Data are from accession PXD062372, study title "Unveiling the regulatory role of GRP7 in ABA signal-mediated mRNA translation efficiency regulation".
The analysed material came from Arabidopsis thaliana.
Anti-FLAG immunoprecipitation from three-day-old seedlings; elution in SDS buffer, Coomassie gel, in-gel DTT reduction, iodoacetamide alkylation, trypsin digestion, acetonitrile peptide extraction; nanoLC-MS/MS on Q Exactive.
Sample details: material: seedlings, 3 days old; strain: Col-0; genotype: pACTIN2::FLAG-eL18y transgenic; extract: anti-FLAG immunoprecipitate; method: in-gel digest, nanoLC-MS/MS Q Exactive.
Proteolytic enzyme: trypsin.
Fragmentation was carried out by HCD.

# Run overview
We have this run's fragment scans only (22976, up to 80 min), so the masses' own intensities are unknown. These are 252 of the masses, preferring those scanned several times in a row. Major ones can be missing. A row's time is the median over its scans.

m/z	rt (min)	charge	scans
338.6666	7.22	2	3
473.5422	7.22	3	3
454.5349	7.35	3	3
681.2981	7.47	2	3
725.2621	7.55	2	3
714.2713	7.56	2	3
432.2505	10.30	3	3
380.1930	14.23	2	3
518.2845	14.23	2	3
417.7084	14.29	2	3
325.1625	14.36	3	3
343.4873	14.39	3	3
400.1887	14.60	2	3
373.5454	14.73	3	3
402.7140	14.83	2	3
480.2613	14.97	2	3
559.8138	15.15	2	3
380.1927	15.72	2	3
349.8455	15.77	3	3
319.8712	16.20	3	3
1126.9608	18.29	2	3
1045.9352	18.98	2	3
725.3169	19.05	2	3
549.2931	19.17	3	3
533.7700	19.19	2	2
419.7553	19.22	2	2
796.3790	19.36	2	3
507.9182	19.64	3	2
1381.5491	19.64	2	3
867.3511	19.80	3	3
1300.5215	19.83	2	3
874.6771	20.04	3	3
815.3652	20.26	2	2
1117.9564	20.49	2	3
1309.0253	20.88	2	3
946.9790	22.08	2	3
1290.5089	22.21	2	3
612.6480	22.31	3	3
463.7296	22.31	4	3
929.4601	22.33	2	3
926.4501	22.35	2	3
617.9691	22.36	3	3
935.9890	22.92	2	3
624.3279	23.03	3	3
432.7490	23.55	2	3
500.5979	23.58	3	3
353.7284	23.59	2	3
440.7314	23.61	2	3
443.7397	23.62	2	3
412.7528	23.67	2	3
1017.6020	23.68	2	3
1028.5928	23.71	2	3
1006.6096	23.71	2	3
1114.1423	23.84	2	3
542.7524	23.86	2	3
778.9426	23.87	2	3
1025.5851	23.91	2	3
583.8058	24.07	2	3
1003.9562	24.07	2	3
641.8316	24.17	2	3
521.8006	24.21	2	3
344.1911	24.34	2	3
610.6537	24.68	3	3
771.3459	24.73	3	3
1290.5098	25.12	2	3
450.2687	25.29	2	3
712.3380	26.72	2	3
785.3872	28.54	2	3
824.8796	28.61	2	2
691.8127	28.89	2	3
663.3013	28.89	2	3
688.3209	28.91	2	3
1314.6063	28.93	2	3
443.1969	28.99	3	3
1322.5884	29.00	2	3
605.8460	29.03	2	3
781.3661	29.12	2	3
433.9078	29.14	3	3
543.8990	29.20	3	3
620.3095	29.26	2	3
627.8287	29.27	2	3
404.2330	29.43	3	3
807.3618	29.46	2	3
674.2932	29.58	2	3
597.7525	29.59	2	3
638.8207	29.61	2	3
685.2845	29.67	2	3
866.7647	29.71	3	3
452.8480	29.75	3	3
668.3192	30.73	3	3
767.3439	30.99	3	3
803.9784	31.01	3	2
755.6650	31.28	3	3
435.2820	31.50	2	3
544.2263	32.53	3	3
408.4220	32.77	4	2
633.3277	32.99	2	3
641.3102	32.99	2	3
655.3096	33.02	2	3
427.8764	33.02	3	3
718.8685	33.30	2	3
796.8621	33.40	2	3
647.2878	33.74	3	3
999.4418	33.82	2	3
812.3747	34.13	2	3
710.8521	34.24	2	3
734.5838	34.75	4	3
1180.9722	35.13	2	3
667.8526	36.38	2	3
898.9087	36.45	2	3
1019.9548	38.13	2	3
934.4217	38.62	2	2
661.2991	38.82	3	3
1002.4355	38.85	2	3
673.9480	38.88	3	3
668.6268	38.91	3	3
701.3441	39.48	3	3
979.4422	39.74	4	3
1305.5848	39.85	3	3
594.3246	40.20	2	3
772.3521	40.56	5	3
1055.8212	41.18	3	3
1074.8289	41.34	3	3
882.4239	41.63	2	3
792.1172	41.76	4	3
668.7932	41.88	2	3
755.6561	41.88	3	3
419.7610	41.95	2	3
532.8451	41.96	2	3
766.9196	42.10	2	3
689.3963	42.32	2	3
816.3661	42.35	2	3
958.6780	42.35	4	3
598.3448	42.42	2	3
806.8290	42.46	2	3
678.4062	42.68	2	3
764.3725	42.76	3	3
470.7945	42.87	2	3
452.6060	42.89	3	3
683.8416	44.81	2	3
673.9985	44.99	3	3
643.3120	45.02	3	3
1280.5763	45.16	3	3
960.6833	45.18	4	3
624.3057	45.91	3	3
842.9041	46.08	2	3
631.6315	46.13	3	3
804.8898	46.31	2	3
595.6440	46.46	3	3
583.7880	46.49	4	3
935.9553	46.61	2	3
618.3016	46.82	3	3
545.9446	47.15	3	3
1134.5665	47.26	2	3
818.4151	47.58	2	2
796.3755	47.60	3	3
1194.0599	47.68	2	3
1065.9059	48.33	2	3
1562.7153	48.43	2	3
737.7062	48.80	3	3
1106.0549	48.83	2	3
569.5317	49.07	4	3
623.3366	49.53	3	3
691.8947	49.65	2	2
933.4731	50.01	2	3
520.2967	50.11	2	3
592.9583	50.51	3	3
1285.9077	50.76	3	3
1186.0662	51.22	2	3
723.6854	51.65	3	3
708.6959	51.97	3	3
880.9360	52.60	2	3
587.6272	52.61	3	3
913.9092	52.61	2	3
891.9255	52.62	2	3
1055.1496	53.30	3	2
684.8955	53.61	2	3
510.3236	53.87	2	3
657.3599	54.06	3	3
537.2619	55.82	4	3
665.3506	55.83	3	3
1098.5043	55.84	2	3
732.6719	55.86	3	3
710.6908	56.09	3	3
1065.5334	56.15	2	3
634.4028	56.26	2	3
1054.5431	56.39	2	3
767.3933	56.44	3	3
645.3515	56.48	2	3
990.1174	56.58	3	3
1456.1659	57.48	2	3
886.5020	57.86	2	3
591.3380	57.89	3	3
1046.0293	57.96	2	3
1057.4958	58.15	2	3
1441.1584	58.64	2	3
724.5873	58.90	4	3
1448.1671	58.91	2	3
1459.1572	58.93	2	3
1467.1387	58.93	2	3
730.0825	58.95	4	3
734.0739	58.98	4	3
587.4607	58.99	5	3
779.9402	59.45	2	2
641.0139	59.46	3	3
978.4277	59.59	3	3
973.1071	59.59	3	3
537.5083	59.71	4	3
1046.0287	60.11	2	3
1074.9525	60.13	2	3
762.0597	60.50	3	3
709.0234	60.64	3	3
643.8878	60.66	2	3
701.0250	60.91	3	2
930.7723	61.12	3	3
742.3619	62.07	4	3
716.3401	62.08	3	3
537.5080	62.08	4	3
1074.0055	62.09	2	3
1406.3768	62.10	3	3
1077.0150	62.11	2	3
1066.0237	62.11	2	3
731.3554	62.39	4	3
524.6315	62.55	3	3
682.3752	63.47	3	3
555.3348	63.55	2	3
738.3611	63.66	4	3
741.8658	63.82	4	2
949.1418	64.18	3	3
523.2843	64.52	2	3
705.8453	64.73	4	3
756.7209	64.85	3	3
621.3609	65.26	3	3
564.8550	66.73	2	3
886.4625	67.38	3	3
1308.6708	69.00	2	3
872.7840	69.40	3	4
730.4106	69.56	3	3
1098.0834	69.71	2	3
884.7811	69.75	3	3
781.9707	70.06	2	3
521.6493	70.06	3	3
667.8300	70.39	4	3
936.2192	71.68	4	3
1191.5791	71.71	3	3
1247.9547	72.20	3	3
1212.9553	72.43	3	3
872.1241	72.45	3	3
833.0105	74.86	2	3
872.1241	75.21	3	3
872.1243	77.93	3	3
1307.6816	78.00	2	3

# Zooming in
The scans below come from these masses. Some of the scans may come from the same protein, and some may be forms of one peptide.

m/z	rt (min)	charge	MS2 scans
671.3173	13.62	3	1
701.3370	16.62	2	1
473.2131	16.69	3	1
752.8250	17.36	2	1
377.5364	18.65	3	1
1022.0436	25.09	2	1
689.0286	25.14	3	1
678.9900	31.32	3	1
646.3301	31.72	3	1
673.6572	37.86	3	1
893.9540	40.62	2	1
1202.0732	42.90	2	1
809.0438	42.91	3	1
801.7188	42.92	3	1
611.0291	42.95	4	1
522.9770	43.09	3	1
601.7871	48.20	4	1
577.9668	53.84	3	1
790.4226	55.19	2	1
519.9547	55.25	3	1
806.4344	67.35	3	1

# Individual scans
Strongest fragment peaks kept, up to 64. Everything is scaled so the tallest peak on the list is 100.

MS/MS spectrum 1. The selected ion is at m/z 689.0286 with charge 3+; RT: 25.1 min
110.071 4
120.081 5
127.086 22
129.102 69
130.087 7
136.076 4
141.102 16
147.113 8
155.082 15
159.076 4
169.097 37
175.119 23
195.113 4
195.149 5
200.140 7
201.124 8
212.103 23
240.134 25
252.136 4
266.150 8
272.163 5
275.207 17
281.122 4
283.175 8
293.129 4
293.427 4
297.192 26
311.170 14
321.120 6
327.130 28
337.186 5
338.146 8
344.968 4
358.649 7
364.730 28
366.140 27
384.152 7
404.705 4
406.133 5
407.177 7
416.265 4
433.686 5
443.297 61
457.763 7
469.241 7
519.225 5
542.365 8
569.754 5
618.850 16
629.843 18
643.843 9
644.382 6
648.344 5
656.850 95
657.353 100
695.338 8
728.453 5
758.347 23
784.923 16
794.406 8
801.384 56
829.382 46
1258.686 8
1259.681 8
Likeliest peptide: GPGGDIPAAAPPAQTAEVPAKK and a sodium ion in place of a proton (+21.982 Da), position not fixed by the fragments (confidence 0.40)
Source protein: Large ribosomal subunit protein eL19y (RPL19C, P49693), if the peptide is right
Fragment annotation: 127.09 is a2; 129.10 is y1-H2O; 130.09 is y1-NH3; 147.11 is y1; 155.08 is b2; 212.10 is b3; 240.13 is int PAA; 266.15 is int APP; 275.21 is y2; 297.19 is int PAK; 311.17 is int PAAA; 337.19 is int AAPP; 406.13 is b5; 443.30 is y4; 469.24 is int PAQTA; 542.37 is y5; 618.85 is y12++; 758.35 is b9; 801.38 is a10; 829.38 is b10

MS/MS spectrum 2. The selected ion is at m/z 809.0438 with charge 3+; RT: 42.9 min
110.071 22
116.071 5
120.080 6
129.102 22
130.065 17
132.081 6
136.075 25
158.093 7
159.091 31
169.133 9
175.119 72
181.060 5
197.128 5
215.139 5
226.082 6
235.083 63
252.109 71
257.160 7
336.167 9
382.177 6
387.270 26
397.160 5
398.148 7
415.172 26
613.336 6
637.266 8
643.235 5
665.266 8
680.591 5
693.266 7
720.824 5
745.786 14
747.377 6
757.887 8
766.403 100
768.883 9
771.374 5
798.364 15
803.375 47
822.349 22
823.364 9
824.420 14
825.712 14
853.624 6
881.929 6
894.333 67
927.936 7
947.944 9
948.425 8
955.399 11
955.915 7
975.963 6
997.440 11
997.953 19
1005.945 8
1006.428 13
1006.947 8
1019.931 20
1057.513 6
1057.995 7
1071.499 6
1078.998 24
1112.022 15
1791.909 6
Likeliest peptide: NHYVEGGDAGNRENFINELVR, carrying a sodium ion in place of a proton (+21.982 Da) at an undetermined site (confidence 0.40)
Source protein: Large ribosomal subunit protein uL30x (RPL7C, P60039) (or a close relative), if the peptide is right
Fragment annotation: 110.07 is H immonium; 120.08 is F immonium; 136.08 is Y immonium; 158.09 is y1-NH3; 175.12 is y1; 235.08 is b2-NH3; 252.11 is b2; 257.16 is y2-NH3; 387.27 is y3; 397.16 is b3-H2O; 398.15 is b3-NH3; 415.17 is b3; 613.34 is y5-NH3; 637.27 is a5; 665.27 is b5; 757.89 is y13-NH3++; 766.40 is y13++; 803.38 is precursor-NH3+++; 894.33 is b8; 947.94 is y17-NH3++; 1019.93 is b18++; 1079.00 is y19-NH3++

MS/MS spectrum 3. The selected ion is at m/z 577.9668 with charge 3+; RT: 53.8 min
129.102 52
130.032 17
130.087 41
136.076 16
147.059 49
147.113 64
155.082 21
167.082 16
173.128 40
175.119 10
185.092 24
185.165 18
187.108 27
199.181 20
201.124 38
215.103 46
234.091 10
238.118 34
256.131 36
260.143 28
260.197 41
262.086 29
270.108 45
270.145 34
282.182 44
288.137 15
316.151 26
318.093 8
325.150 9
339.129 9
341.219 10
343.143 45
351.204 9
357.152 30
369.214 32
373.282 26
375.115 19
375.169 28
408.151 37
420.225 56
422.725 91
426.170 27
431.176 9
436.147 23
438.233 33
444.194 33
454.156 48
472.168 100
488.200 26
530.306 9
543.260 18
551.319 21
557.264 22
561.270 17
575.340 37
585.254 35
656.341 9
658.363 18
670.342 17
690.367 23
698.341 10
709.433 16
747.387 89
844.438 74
Likeliest peptide: VSC(+71.04)LSIVDPGDSDIIK (confidence 0.75)
Source protein: Large ribosomal subunit protein eL30y (RPL30B, Q8VZ19) (or a close relative), if the peptide is right
Fragment annotation: 129.10 is y1-H2O; 130.09 is y1-NH3; 147.11 is y1; 187.11 is b2; 260.20 is y2; 270.11 is int DPG; 316.15 is int SDI; 318.09 is int DSD; 343.14 is b3-H2O; 373.28 is y3; 375.12 is int GDSD; 375.17 is int SC(+71.04)L; 422.73 is y8++; 431.18 is int DSDI; 472.17 is int PGDSD; 543.26 is b5-H2O; 561.27 is b5; 575.34 is y5; 585.25 is int PGDSDI; 656.34 is b6-H2O; 690.37 is y6; 747.39 is y7; 844.44 is y8

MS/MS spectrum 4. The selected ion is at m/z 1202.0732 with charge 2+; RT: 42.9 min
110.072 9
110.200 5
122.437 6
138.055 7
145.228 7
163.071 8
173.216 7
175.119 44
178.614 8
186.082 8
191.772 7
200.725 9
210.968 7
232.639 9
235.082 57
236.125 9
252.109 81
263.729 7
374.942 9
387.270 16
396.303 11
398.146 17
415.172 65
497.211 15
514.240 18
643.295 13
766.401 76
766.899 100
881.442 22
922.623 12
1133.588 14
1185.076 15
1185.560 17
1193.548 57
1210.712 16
Likeliest peptide: NHYVEGGDAGNRENFINELVR (confidence 0.90)
Source protein: Large ribosomal subunit protein uL30x (RPL7C, P60039) (or a close relative)
Fragment annotation: 110.07 is H immonium; 175.12 is y1; 235.08 is b2-NH3; 252.11 is b2; 387.27 is y3; 398.15 is b3-NH3; 415.17 is b3; 497.21 is b4-NH3; 514.24 is b4; 766.40 is y13++; 766.90 is y13++ M+1; 1133.59 is y9

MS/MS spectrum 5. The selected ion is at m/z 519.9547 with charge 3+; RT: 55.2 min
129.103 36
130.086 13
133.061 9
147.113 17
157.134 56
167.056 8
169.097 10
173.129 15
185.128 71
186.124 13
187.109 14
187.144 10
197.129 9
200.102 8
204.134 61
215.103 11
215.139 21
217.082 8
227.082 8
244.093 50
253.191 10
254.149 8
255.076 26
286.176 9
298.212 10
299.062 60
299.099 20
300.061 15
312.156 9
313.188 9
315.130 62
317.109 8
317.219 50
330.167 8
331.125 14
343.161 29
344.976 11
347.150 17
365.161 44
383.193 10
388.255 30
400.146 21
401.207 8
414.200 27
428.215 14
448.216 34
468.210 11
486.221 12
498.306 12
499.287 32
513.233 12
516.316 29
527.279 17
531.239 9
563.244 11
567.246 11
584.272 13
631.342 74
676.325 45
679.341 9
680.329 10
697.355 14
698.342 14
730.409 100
Likeliest peptide: IALTDNSIVDQALGK (confidence 0.99)
Source protein: Large ribosomal subunit protein uL30x (RPL7C, P60039)
Fragment annotation: 129.10 is y1-H2O; 130.09 is y1-NH3; 147.11 is y1; 157.13 is a2; 185.13 is b2; 186.12 is y2-H2O; 187.11 is y2-NH3; 187.14 is int LT-CO; 197.13 is int LT-H2O; 200.10 is int QA; 204.13 is y2; 215.10 is int VD; 215.14 is int LT; 217.08 is int TD; 244.09 is int DQ; 286.18 is int ALT; 298.21 is b3; 299.10 is int DNS-H2O; 312.16 is int LTD-H2O; 313.19 is int QAL; 315.13 is int DQA; 317.11 is int DNS; 317.22 is y3; 330.17 is int LTD; 331.13 is int TDN; 343.16 is int VDQ; 388.26 is y4; 414.20 is int VDQA; 428.22 is int DQAL; 499.29 is y5-NH3; 516.32 is y5; 631.34 is y6; 697.36 is b7-H2O; 698.34 is b7-NH3; 730.41 is y7

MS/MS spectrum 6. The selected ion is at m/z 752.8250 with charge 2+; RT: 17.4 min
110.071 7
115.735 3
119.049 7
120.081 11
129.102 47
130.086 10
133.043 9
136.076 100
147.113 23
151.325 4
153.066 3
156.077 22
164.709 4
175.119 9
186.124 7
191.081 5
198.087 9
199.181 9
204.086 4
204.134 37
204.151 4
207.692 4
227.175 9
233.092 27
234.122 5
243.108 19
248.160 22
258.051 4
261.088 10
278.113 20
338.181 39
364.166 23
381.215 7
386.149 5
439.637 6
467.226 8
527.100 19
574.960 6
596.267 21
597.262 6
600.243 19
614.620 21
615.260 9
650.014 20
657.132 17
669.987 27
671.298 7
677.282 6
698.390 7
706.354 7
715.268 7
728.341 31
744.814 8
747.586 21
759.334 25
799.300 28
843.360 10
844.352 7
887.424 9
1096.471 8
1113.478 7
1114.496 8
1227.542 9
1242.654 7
Likeliest peptide: YNGNNVDLGTAC(+57.02)GK and a sodium ion in place of a proton (+21.982 Da), position not fixed by the fragments (confidence 0.90)
Source protein: Large ribosomal subunit protein eL30y (RPL30B, Q8VZ19) (or a close relative)
Fragment annotation: 129.10 is y1-H2O; 130.09 is y1-NH3; 133.04 is C(cam) immonium; 136.08 is Y immonium; 147.11 is y1; 186.12 is y2-H2O; 204.13 is y2; 261.09 is b2-NH3; 278.11 is b2; 364.17 is y3; 671.30 is y13++; 706.35 is y7; 799.30 is b7; 843.36 is y8; 1227.54 is y12

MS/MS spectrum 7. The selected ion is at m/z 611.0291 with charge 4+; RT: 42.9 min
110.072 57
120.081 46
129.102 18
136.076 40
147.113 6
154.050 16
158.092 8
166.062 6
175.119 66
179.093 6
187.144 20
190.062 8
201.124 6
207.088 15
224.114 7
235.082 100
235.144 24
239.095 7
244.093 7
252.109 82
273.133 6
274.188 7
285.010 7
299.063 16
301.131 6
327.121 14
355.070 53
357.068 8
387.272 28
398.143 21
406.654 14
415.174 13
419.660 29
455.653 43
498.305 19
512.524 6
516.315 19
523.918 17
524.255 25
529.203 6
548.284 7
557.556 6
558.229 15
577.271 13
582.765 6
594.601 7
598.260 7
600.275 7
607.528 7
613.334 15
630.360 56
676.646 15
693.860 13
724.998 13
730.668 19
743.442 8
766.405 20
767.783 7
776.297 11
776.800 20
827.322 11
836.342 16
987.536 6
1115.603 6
Against scan 4, the neutral mass is about 37.96 Da heavier. Recurring here: that scan's b2, b3, y1, y3 and y13++.
Likeliest peptide: NHYVEGGDAGNRENFINELVR and a potassium ion in place of a proton (+37.956 Da), position not fixed by the fragments (confidence 0.90)
Source protein: Large ribosomal subunit protein uL30x (RPL7C, P60039) (or a close relative)
Fragment annotation: 110.07 is H immonium; 120.08 is F immonium; 136.08 is Y immonium; 158.09 is y1-NH3; 175.12 is y1; 224.11 is a2; 235.08 is b2-NH3; 244.09 is int EN; 252.11 is b2; 273.13 is int HY-CO; 274.19 is y2; 301.13 is int HY; 387.27 is y3; 398.14 is b7++; 415.17 is b3; 455.65 is b8++; 498.31 is y4-H2O; 516.32 is y4; 613.33 is y5-NH3; 630.36 is y5; 693.86 is y11-NH3++; 730.67 is y19+++; 743.44 is y6; 766.41 is y13++; 767.78 is b14-NH3++; 776.30 is b14++; 776.80 is b14++ M+1; 987.54 is y8-NH3

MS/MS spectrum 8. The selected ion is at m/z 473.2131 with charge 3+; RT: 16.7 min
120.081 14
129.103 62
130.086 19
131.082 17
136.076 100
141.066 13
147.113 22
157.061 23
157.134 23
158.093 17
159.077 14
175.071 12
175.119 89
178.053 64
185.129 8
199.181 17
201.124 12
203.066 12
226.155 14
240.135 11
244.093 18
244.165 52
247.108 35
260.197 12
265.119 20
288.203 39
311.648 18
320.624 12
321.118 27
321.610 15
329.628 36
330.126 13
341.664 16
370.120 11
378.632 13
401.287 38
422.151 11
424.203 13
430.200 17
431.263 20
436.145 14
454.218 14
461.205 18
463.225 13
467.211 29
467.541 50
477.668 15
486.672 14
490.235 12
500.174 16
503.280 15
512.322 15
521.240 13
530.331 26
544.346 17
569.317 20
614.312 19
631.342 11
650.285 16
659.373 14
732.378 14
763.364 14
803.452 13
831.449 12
Likeliest peptide: EYAEKDNELIR + a calcium ion in place of two protons (+37.947 Da) (site open) (confidence 0.90)
Source protein: Large ribosomal subunit protein uL30x (RPL7C, P60039)
Fragment annotation: 136.08 is Y immonium; 158.09 is y1-NH3; 175.12 is y1; 265.12 is a2; 288.20 is y2; 378.63 is b6-H2O++; 401.29 is y3; 430.20 is y10+++; 436.15 is b7-NH3++; 454.22 is y7-H2O++; 463.23 is y7++; 467.21 is precursor-H2O+++; 467.54 is precursor-NH3+++; 500.17 is b8-H2O++; 512.32 is y4-H2O; 530.33 is y4

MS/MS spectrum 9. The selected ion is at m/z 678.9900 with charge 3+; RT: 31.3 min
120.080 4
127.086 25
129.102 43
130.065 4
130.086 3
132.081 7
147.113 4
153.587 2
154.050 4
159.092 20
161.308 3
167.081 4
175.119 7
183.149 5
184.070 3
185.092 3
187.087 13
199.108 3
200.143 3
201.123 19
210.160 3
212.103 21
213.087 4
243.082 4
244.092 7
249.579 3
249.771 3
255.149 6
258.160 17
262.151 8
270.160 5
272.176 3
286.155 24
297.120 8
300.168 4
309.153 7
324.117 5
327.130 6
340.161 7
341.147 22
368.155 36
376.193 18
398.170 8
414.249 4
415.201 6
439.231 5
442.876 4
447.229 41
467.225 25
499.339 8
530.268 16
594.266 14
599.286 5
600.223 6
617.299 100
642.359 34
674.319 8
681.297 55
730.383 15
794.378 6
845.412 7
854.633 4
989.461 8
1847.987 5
Likeliest peptide: KVWLDPNEGSDISM(+15.99)ANSR (confidence 0.99)
Source protein: Large ribosomal subunit protein eL19y (RPL19C, P49693)
Fragment annotation: 159.09 is W immonium; 175.12 is y1; 210.16 is b2-H2O; 262.15 is y2; 327.13 is int DPN; 341.15 is int PNE; 376.19 is y3; 414.25 is b3; 447.23 is y4; 530.27 is y5-CH4SO; 594.27 is y5; 600.22 is int PNEGSD; 617.30 is y6-CH4SO; 642.36 is b5; 681.30 is y6; 730.38 is y7-CH4SO; 794.38 is y7; 845.41 is y8-CH4SO; 989.46 is y10-CH4SO

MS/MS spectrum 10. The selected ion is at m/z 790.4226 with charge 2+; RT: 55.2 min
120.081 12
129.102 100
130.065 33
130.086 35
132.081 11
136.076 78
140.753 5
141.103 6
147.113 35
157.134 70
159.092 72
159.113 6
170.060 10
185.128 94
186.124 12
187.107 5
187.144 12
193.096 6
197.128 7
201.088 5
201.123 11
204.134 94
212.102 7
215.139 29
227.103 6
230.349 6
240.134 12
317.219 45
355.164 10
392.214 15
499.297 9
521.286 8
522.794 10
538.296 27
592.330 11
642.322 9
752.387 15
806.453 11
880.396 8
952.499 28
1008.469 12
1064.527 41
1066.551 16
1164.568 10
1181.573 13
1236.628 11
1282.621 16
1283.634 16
Relative to scan 5, this peptide measures about 21.99 Da heavier. Shared peaks include scan 5's b2, y1, y2 and y3. Moved by the same mass: that scan's y7 to 752.39.
Likeliest peptide: IALTDNSIVDQALGK and a sodium ion in place of a proton (+21.982 Da), position not fixed by the fragments (confidence 0.90)
Source protein: Large ribosomal subunit protein uL30x (RPL7C, P60039)
Fragment annotation: 129.10 is y1-H2O; 130.09 is y1-NH3; 147.11 is y1; 157.13 is a2; 185.13 is b2; 186.12 is y2-H2O; 187.11 is y2-NH3; 187.14 is int LT-CO; 197.13 is int LT-H2O; 201.12 is int SI; 204.13 is y2; 215.14 is int LT; 317.22 is y3; 752.39 is y7; 952.50 is y9; 1064.53 is b10; 1066.55 is y10; 1164.57 is y11-NH3; 1181.57 is y11; 1282.62 is y12; 1283.63 is y12 M+1

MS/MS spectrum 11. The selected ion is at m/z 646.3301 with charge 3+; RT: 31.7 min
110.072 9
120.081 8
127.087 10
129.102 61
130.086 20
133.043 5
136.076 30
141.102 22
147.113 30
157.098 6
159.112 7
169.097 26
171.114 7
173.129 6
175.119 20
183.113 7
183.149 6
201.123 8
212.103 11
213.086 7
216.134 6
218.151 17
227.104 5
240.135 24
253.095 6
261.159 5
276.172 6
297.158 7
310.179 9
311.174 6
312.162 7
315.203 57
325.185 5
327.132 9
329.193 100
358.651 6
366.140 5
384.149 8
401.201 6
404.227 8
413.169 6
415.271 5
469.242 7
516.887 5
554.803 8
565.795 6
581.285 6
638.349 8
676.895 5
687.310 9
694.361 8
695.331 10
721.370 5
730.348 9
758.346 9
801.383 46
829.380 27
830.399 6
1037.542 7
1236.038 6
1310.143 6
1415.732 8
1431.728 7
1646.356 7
Likeliest peptide: GPGGDIPAAAPPAQTAEVPAK with a sodium ion in place of a proton (+21.982 Da) (unlocalised) (confidence 0.40)
Source protein: Large ribosomal subunit protein eL19y (RPL19C, P49693), if the peptide is right
Fragment annotation: 127.09 is a2; 129.10 is y1-H2O; 130.09 is y1-NH3; 147.11 is y1; 201.12 is y2-NH3; 212.10 is b3; 218.15 is y2; 240.14 is int PAA; 297.16 is int PAQ; 315.20 is y3; 401.20 is int TAEV; 469.24 is int PAQTA; 554.80 is y11++; 687.31 is b8; 730.35 is a9; 758.35 is b9; 801.38 is a10; 829.38 is b10

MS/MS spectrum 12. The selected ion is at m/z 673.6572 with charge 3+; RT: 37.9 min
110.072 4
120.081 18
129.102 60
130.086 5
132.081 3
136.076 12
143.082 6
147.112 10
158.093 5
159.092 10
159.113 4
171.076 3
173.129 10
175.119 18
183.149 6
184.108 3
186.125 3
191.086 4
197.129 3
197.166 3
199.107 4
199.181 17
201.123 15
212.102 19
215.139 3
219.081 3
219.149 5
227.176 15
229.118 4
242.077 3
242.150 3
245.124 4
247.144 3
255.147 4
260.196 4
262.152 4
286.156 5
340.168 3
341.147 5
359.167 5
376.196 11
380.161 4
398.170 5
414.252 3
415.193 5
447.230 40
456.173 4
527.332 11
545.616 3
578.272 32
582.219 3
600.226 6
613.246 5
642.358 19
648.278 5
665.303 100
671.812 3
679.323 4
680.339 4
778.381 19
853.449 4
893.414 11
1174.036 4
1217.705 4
Relative to scan 9, this peptide measures about 16.00 Da lighter. The peaks in common include scan 9's b3, b5, y1, y2, y3 and y4. Shifted by that mass: scan 9's y5 to 578.27, y6 to 665.30, y7 to 778.38.
Likeliest peptide: KVWLDPNEGSDISMANSR (confidence 0.99)
Source protein: Large ribosomal subunit protein eL19y (RPL19C, P49693)
Fragment annotation: 158.09 is y1-NH3; 159.09 is W immonium; 173.13 is int IS-CO; 175.12 is y1; 184.11 is int PN-CO; 191.09 is int SM-CO; 201.12 is int IS; 212.10 is int PN; 219.08 is int SM; 229.12 is int LD; 245.12 is y2-NH3; 262.15 is y2; 286.16 is int VW; 341.15 is int PNE; 359.17 is y3-NH3; 376.20 is y3; 398.17 is int PNEG; 414.25 is b3; 447.23 is y4; 456.17 is int DPNE; 527.33 is b4; 578.27 is y5; 600.23 is int PNEGSD; 642.36 is b5; 648.28 is y6-NH3; 665.30 is y6; 778.38 is y7; 853.45 is b7; 893.41 is y8

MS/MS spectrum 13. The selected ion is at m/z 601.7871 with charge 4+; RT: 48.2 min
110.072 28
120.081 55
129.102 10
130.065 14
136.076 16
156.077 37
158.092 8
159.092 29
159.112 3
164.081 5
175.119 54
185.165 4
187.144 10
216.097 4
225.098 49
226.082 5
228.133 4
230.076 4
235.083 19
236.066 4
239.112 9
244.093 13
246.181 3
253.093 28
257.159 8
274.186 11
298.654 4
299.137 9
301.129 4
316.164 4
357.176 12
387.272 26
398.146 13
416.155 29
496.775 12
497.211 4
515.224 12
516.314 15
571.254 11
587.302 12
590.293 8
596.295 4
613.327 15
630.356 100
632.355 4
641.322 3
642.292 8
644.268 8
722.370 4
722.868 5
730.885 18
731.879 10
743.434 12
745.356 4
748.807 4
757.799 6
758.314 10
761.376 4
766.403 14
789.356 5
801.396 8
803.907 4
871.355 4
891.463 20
Relative to scan 4, the neutral mass is about 0.99 Da heavier. Shared peaks include scan 4's y1, y3 and y13++. Moved by the same mass: that scan's b2 to 253.09, b3 to 416.16, b4 to 515.22.
Likeliest peptide: N(+0.98)HYVEGGDAGNRENFINELVR (confidence 0.99)
Source protein: Large ribosomal subunit protein uL30x (RPL7C, P60039) (or a close relative)
Fragment annotation: 110.07 is H immonium; 120.08 is F immonium; 136.08 is Y immonium; 158.09 is y1-NH3; 175.12 is y1; 216.10 is int EN-CO; 225.10 is a2; 226.08 is int EN-H2O; 228.13 is int IN; 230.08 is int GGD; 235.08 is b2-H2O; 236.07 is b2-NH3; 244.09 is int EN; 253.09 is b2; 257.16 is y2-NH3; 274.19 is y2; 301.13 is int HY; 357.18 is int INE; 387.27 is y3; 398.15 is b3-H2O; 416.16 is b3; 497.21 is b4-H2O; 515.22 is b4; 516.31 is y4; 613.33 is y5-NH3; 630.36 is y5; 644.27 is b5; 722.37 is y12-NH3++; 722.87 is y12-NH3++ M+1; 730.89 is y12++; 743.43 is y6; 748.81 is b14-H2O++; 758.31 is b7; 766.40 is y13++

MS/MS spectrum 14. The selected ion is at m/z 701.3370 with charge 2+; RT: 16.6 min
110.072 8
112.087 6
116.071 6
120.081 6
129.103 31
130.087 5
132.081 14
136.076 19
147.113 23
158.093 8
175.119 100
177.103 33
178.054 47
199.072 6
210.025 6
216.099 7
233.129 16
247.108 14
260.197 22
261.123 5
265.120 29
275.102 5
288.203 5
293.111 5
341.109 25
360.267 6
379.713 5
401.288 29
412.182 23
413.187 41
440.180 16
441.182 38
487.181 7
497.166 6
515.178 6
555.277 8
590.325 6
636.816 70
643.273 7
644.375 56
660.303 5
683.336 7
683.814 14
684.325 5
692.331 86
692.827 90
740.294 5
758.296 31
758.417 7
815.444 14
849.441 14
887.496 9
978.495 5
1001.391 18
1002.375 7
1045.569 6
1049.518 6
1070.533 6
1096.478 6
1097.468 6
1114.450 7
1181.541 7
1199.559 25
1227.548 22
Relative to scan 8, this peptide measures about 15.96 Da lighter. Shared peaks include scan 8's y1, y2 and y3.
Likeliest peptide: EYAEKDNELIR with a sodium ion in place of a proton (+21.982 Da) (unlocalised) (confidence 0.90)
Source protein: Large ribosomal subunit protein uL30x (RPL7C, P60039)
Fragment annotation: 112.09 is R-NH3 immonium; 136.08 is Y immonium; 158.09 is y1-NH3; 175.12 is y1; 265.12 is a2; 275.10 is b2-H2O; 288.20 is y2; 293.11 is b2; 401.29 is y3; 487.18 is a4; 497.17 is b4-H2O; 515.18 is b4; 555.28 is y9++; 636.82 is y10++; 643.27 is b5; 644.38 is y5; 692.33 is precursor-H2O++; 692.83 is precursor-NH3++; 740.29 is b6-H2O; 758.30 is b6; 887.50 is y7; 1001.39 is b8; 1114.45 is b9; 1199.56 is a10; 1227.55 is b10

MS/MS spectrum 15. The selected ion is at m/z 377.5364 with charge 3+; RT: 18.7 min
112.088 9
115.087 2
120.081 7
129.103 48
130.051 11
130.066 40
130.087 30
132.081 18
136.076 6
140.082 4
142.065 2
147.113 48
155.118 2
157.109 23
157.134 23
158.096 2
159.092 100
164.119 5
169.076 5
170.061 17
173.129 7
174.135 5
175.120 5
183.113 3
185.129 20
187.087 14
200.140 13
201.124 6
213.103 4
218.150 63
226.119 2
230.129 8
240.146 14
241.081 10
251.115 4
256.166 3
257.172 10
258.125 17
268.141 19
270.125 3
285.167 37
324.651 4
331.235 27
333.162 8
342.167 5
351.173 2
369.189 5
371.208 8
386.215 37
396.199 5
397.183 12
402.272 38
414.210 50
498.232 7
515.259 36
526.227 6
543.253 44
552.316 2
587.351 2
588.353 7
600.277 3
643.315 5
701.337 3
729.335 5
Likeliest peptide: RQEEWALAK (confidence 0.99)
Source protein: Large ribosomal subunit protein uL30x (RPL7C, P60039)
Fragment annotation: 112.09 is R-NH3 immonium; 129.10 is y1-H2O; 130.09 is y1-NH3; 147.11 is y1; 157.13 is int AL-CO; 159.09 is W immonium; 185.13 is int AL; 200.14 is y2-H2O; 201.12 is y2-NH3; 218.15 is y2; 230.13 is int WA-CO; 256.17 is int ALA; 257.17 is a2; 258.13 is int WA; 268.14 is b2-NH3; 285.17 is b2; 331.24 is y3; 371.21 is int WAL; 386.22 is a3; 396.20 is b3-H2O; 397.18 is b3-NH3; 402.27 is y4; 414.21 is b3; 515.26 is a4; 526.23 is b4-NH3; 543.25 is b4; 588.35 is y5; 701.34 is a5; 729.34 is b5

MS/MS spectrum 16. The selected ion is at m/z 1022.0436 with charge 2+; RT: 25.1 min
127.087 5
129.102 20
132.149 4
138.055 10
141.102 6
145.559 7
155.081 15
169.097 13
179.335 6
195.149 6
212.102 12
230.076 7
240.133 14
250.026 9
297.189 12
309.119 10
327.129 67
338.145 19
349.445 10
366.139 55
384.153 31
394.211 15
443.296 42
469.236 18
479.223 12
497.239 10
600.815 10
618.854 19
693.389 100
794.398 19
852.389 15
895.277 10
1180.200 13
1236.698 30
Likeliest peptide: GPGGDIPAAAPPAQTAEVPAKK (confidence 0.90)
Source protein: Large ribosomal subunit protein eL19y (RPL19C, P49693)
Fragment annotation: 127.09 is a2; 129.10 is y1-H2O; 155.08 is b2; 212.10 is b3; 230.08 is int GGD; 240.13 is int PAA; 327.13 is int PGGD; 366.14 is b5-H2O; 384.15 is b5; 394.21 is int PPAQ; 443.30 is y4; 479.22 is b6-H2O; 497.24 is b6; 618.85 is y12++; 1236.70 is y12

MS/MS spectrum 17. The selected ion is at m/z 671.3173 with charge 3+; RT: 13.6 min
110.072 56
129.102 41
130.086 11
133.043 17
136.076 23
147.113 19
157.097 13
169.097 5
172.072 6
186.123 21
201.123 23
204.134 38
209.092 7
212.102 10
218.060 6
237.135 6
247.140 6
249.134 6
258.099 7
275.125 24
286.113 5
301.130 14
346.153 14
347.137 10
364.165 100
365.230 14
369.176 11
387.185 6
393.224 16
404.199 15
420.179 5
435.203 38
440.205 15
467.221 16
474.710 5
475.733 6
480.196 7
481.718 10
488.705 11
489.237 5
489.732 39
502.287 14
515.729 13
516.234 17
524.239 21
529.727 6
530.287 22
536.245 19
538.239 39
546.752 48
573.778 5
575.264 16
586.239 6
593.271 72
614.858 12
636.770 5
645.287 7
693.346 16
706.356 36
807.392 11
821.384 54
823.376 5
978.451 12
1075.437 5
Relative to scan 6, the neutral mass is about 507.29 Da heavier. The peaks in common include that scan's y1, y2, y3 and y7.
Likeliest peptide: VGVHHYNGNNVDLGTAC(+57.02)GK (confidence 0.99)
Source protein: Large ribosomal subunit protein eL30y (RPL30B, Q8VZ19)
Fragment annotation: 110.07 is H immonium; 129.10 is a2; 130.09 is y1-NH3; 133.04 is C(cam) immonium; 136.08 is Y immonium; 147.11 is y1; 157.10 is b2; 172.07 is int NG; 186.12 is y2-H2O; 204.13 is y2; 218.06 is int C(+57.02)G; 237.14 is int VH; 275.13 is int HH; 286.11 is int NGN; 301.13 is int HY; 346.15 is y3-H2O; 347.14 is y3-NH3; 364.17 is y3; 365.23 is a4; 387.19 is int DLGT; 393.22 is b4; 404.20 is b7++; 435.20 is y4; 489.73 is b9++; 502.29 is a5; 530.29 is b5; 536.25 is y5; 538.24 is b10-NH3++; 546.75 is b10++; 575.26 is y6-H2O; 593.27 is y6; 645.29 is b12-NH3++; 693.35 is b6; 706.36 is y7; 807.39 is b7; 821.38 is y8; 978.45 is b9

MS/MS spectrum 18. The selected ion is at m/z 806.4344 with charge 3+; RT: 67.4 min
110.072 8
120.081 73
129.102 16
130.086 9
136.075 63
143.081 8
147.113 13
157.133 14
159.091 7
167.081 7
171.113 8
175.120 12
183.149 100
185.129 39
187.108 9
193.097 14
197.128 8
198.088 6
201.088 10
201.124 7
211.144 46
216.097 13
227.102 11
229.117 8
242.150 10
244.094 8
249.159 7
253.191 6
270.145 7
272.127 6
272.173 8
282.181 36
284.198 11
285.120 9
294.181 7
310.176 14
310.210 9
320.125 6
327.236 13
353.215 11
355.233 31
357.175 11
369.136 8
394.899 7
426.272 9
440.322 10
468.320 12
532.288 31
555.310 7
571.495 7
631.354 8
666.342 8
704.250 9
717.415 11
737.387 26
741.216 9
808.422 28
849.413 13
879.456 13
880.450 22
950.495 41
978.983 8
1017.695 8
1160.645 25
Likeliest peptide: LALGLAESVSQSTPIAAAANELYK (confidence 0.99)
Source protein: Glyoxylate/succinic semialdehyde reductase 2, chloroplastic (GLYR2, F4I907)
Fragment annotation: 129.10 is y1-H2O; 130.09 is y1-NH3; 136.08 is Y immonium; 147.11 is y1; 157.13 is a2; 185.13 is b2; 242.15 is int ALG; 282.18 is int PIA; 284.20 is int LGL; 310.18 is y2; 355.23 is b4; 357.18 is int NEL; 440.32 is a5; 468.32 is b5; 532.29 is y10++; 631.35 is y12++; 666.34 is y5; 737.39 is y6; 808.42 is y7; 879.46 is y8; 950.50 is y9; 1160.65 is y11

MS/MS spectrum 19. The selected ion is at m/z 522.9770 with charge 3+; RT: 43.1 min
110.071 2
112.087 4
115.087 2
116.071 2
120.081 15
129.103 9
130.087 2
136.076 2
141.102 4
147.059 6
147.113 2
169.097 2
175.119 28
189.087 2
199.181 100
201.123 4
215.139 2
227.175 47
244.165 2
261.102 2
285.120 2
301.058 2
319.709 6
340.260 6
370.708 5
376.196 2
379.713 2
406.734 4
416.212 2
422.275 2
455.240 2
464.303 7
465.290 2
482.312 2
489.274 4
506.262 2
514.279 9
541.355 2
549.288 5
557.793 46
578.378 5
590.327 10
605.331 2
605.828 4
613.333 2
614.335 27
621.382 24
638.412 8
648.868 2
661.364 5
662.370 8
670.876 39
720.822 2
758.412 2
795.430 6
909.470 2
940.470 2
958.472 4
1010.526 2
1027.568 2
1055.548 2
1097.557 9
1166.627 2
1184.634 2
Likeliest peptide: LILISTNC(+71.04)PPLRR (confidence 0.90)
Source protein: Large ribosomal subunit protein eL30y (RPL30B, Q8VZ19)
Fragment annotation: 112.09 is R-NH3 immonium; 175.12 is y1; 189.09 is int ST; 199.18 is a2; 201.12 is int IS; 227.18 is b2; 319.71 is y5++; 340.26 is b3; 406.73 is y6++; 416.21 is int ISTN; 455.24 is y7-NH3++; 514.28 is y8++; 541.36 is y4; 557.79 is y9++; 605.33 is y10-H2O++; 605.83 is y10-NH3++; 614.34 is y10++; 621.38 is y5-NH3; 638.41 is y5; 662.37 is y11-NH3++; 670.88 is y11++; 795.43 is y6-NH3; 909.47 is y7-NH3; 1010.53 is y8-NH3; 1097.56 is y9-NH3

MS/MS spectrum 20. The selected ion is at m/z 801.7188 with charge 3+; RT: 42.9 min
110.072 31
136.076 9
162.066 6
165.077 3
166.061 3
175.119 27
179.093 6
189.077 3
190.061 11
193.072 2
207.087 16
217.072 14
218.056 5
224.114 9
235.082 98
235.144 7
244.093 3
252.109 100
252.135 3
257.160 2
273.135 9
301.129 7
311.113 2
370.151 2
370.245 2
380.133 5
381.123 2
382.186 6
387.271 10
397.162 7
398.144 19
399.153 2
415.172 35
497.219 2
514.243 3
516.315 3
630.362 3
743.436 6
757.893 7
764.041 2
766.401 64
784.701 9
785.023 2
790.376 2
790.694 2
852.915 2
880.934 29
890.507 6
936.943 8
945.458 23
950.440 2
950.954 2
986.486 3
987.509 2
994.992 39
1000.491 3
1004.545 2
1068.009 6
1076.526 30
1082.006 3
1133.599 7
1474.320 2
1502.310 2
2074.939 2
The same neutral mass as scan 4, in a different charge state and at about the same time. The peaks in common include that scan's b2, b3, b4, y1, y3, y9 and y13++.
Likeliest peptide: NHYVEGGDAGNRENFINELVR (confidence 0.99)
Source protein: Large ribosomal subunit protein uL30x (RPL7C, P60039) (or a close relative)
Fragment annotation: 110.07 is H immonium; 136.08 is Y immonium; 175.12 is y1; 224.11 is a2; 235.08 is b2-NH3; 244.09 is int EN; 252.11 is b2; 257.16 is y2-NH3; 273.14 is int HY-CO; 301.13 is int HY; 370.25 is y3-NH3; 387.27 is y3; 397.16 is b3-H2O; 398.14 is b3-NH3; 415.17 is b3; 497.22 is b4-NH3; 514.24 is b4; 516.32 is y4; 630.36 is y5; 743.44 is y6; 757.89 is y13-NH3++; 766.40 is y13++; 880.93 is y16++; 890.51 is y7; 936.94 is y17-NH3++; 945.46 is y17++; 986.49 is y18-NH3++; 994.99 is y18++; 1004.55 is y8; 1068.01 is y19-NH3++; 1076.53 is y19++; 1133.60 is y9

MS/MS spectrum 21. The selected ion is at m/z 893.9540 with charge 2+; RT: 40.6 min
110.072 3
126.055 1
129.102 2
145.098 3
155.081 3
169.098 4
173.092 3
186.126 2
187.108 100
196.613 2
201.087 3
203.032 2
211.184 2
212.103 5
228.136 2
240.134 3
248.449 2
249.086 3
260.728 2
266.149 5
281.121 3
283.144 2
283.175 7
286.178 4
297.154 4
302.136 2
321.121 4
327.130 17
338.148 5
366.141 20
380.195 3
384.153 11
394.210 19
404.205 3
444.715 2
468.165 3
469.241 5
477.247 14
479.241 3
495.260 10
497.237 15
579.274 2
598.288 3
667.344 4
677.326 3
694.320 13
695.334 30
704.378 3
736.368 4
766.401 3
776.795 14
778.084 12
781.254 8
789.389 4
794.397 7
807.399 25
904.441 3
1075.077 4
Compared with scan 16, the neutral mass is about 256.18 Da lighter. The peaks in common include that scan's b2, b3, b5 and b6.
Likeliest peptide: GPGGDIPAAAPPAQTAEVPA (confidence 0.90)
Source protein: Large ribosomal subunit protein eL19y (RPL19C, P49693)
Fragment annotation: 145.10 is int TA-CO; 155.08 is b2; 169.10 is y2-H2O; 173.09 is int TA; 187.11 is y2; 201.09 is int AE; 212.10 is b3; 240.13 is int PAA; 266.15 is int APP; 286.18 is y3; 297.15 is int PAQ; 302.14 is int TAE; 327.13 is int PGGD; 366.14 is b5-H2O; 384.15 is b5; 394.21 is int PPAQ; 469.24 is a6; 495.26 is int PPAQT; 497.24 is b6; 598.29 is int PAQTAE; 736.37 is b9; 789.39 is b10-H2O; 807.40 is b10; 904.44 is b11

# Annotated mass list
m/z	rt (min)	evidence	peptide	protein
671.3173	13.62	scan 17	VGVHHYNGNNVDLGTAC(+57.02)GK	RPL30B
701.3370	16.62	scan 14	EYAEKDNELIR with a sodium ion in place of a proton (+21.982 Da) (unlocalised)	RPL7C
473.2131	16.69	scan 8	EYAEKDNELIR + a calcium ion in place of two protons (+37.947 Da) (site open)	RPL7C
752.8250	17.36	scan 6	YNGNNVDLGTAC(+57.02)GK and a sodium ion in place of a proton (+21.982 Da), position not fixed by the fragments	RPL30B (or a close relative)
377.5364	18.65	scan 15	RQEEWALAK	RPL7C
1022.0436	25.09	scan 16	GPGGDIPAAAPPAQTAEVPAKK	RPL19C
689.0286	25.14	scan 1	GPGGDIPAAAPPAQTAEVPAKK plus a sodium ion in place of a proton (+21.982 Da), site not determined (only a guess)	RPL19C, if the peptide is right
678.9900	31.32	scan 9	KVWLDPNEGSDISM(+15.99)ANSR	RPL19C
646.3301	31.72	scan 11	GPGGDIPAAAPPAQTAEVPAK with a sodium ion in place of a proton (+21.982 Da); the site is not settled (only a guess)	RPL19C, if the peptide is right
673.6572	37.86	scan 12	KVWLDPNEGSDISMANSR	RPL19C
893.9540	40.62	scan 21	GPGGDIPAAAPPAQTAEVPA	RPL19C
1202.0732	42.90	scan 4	NHYVEGGDAGNRENFINELVR	RPL7C (or a close relative)
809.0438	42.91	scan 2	NHYVEGGDAGNRENFINELVR and a sodium ion in place of a proton (+21.982 Da), position not fixed by the fragments (only a guess)	RPL7C (or a close relative), if the peptide is right
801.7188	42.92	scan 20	NHYVEGGDAGNRENFINELVR	RPL7C (or a close relative)
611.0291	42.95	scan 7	NHYVEGGDAGNRENFINELVR with a potassium ion in place of a proton (+37.956 Da) (unlocalised)	RPL7C (or a close relative)
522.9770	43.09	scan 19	LILISTNC(+71.04)PPLRR	RPL30B
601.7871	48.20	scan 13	N(+0.98)HYVEGGDAGNRENFINELVR	RPL7C (or a close relative)
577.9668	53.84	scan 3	VSC(+71.04)LSIVDPGDSDIIK (uncertain)	RPL30B (or a close relative), if the peptide is right
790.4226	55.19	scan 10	IALTDNSIVDQALGK and a sodium ion in place of a proton (+21.982 Da), position not fixed by the fragments	RPL7C
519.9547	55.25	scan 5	IALTDNSIVDQALGK	RPL7C
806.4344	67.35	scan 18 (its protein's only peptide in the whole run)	LALGLAESVSQSTPIAAAANELYK	GLYR2 (rests on one peptide)

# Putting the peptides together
- Scans 4, 5, 7, 8, 10, 13, 14, 15 and 20: 4 peptides of Large ribosomal subunit protein uL30x (RPL7C, P60039). These scans cover residues 18-26, 54-64, 161-175 and 219-239 of its 242 residues. 1 of the peptides could also come from a close relative. Scan 2 may belong here too.
- Scans 6, 17 and 19: 3 peptides of Large ribosomal subunit protein eL30y (RPL30B, Q8VZ19). These scans cover residues 45-57 and 69-87 of its 112 residues. 1 of the peptides could also come from a close relative. Scan 3 may belong here too.
- Scans 9, 12, 16 and 21: 3 peptides of Large ribosomal subunit protein eL19y (RPL19C, P49693). These scans cover residues 21-38 and 184-205 of its 208 residues. Scans 1 and 11 may belong here too.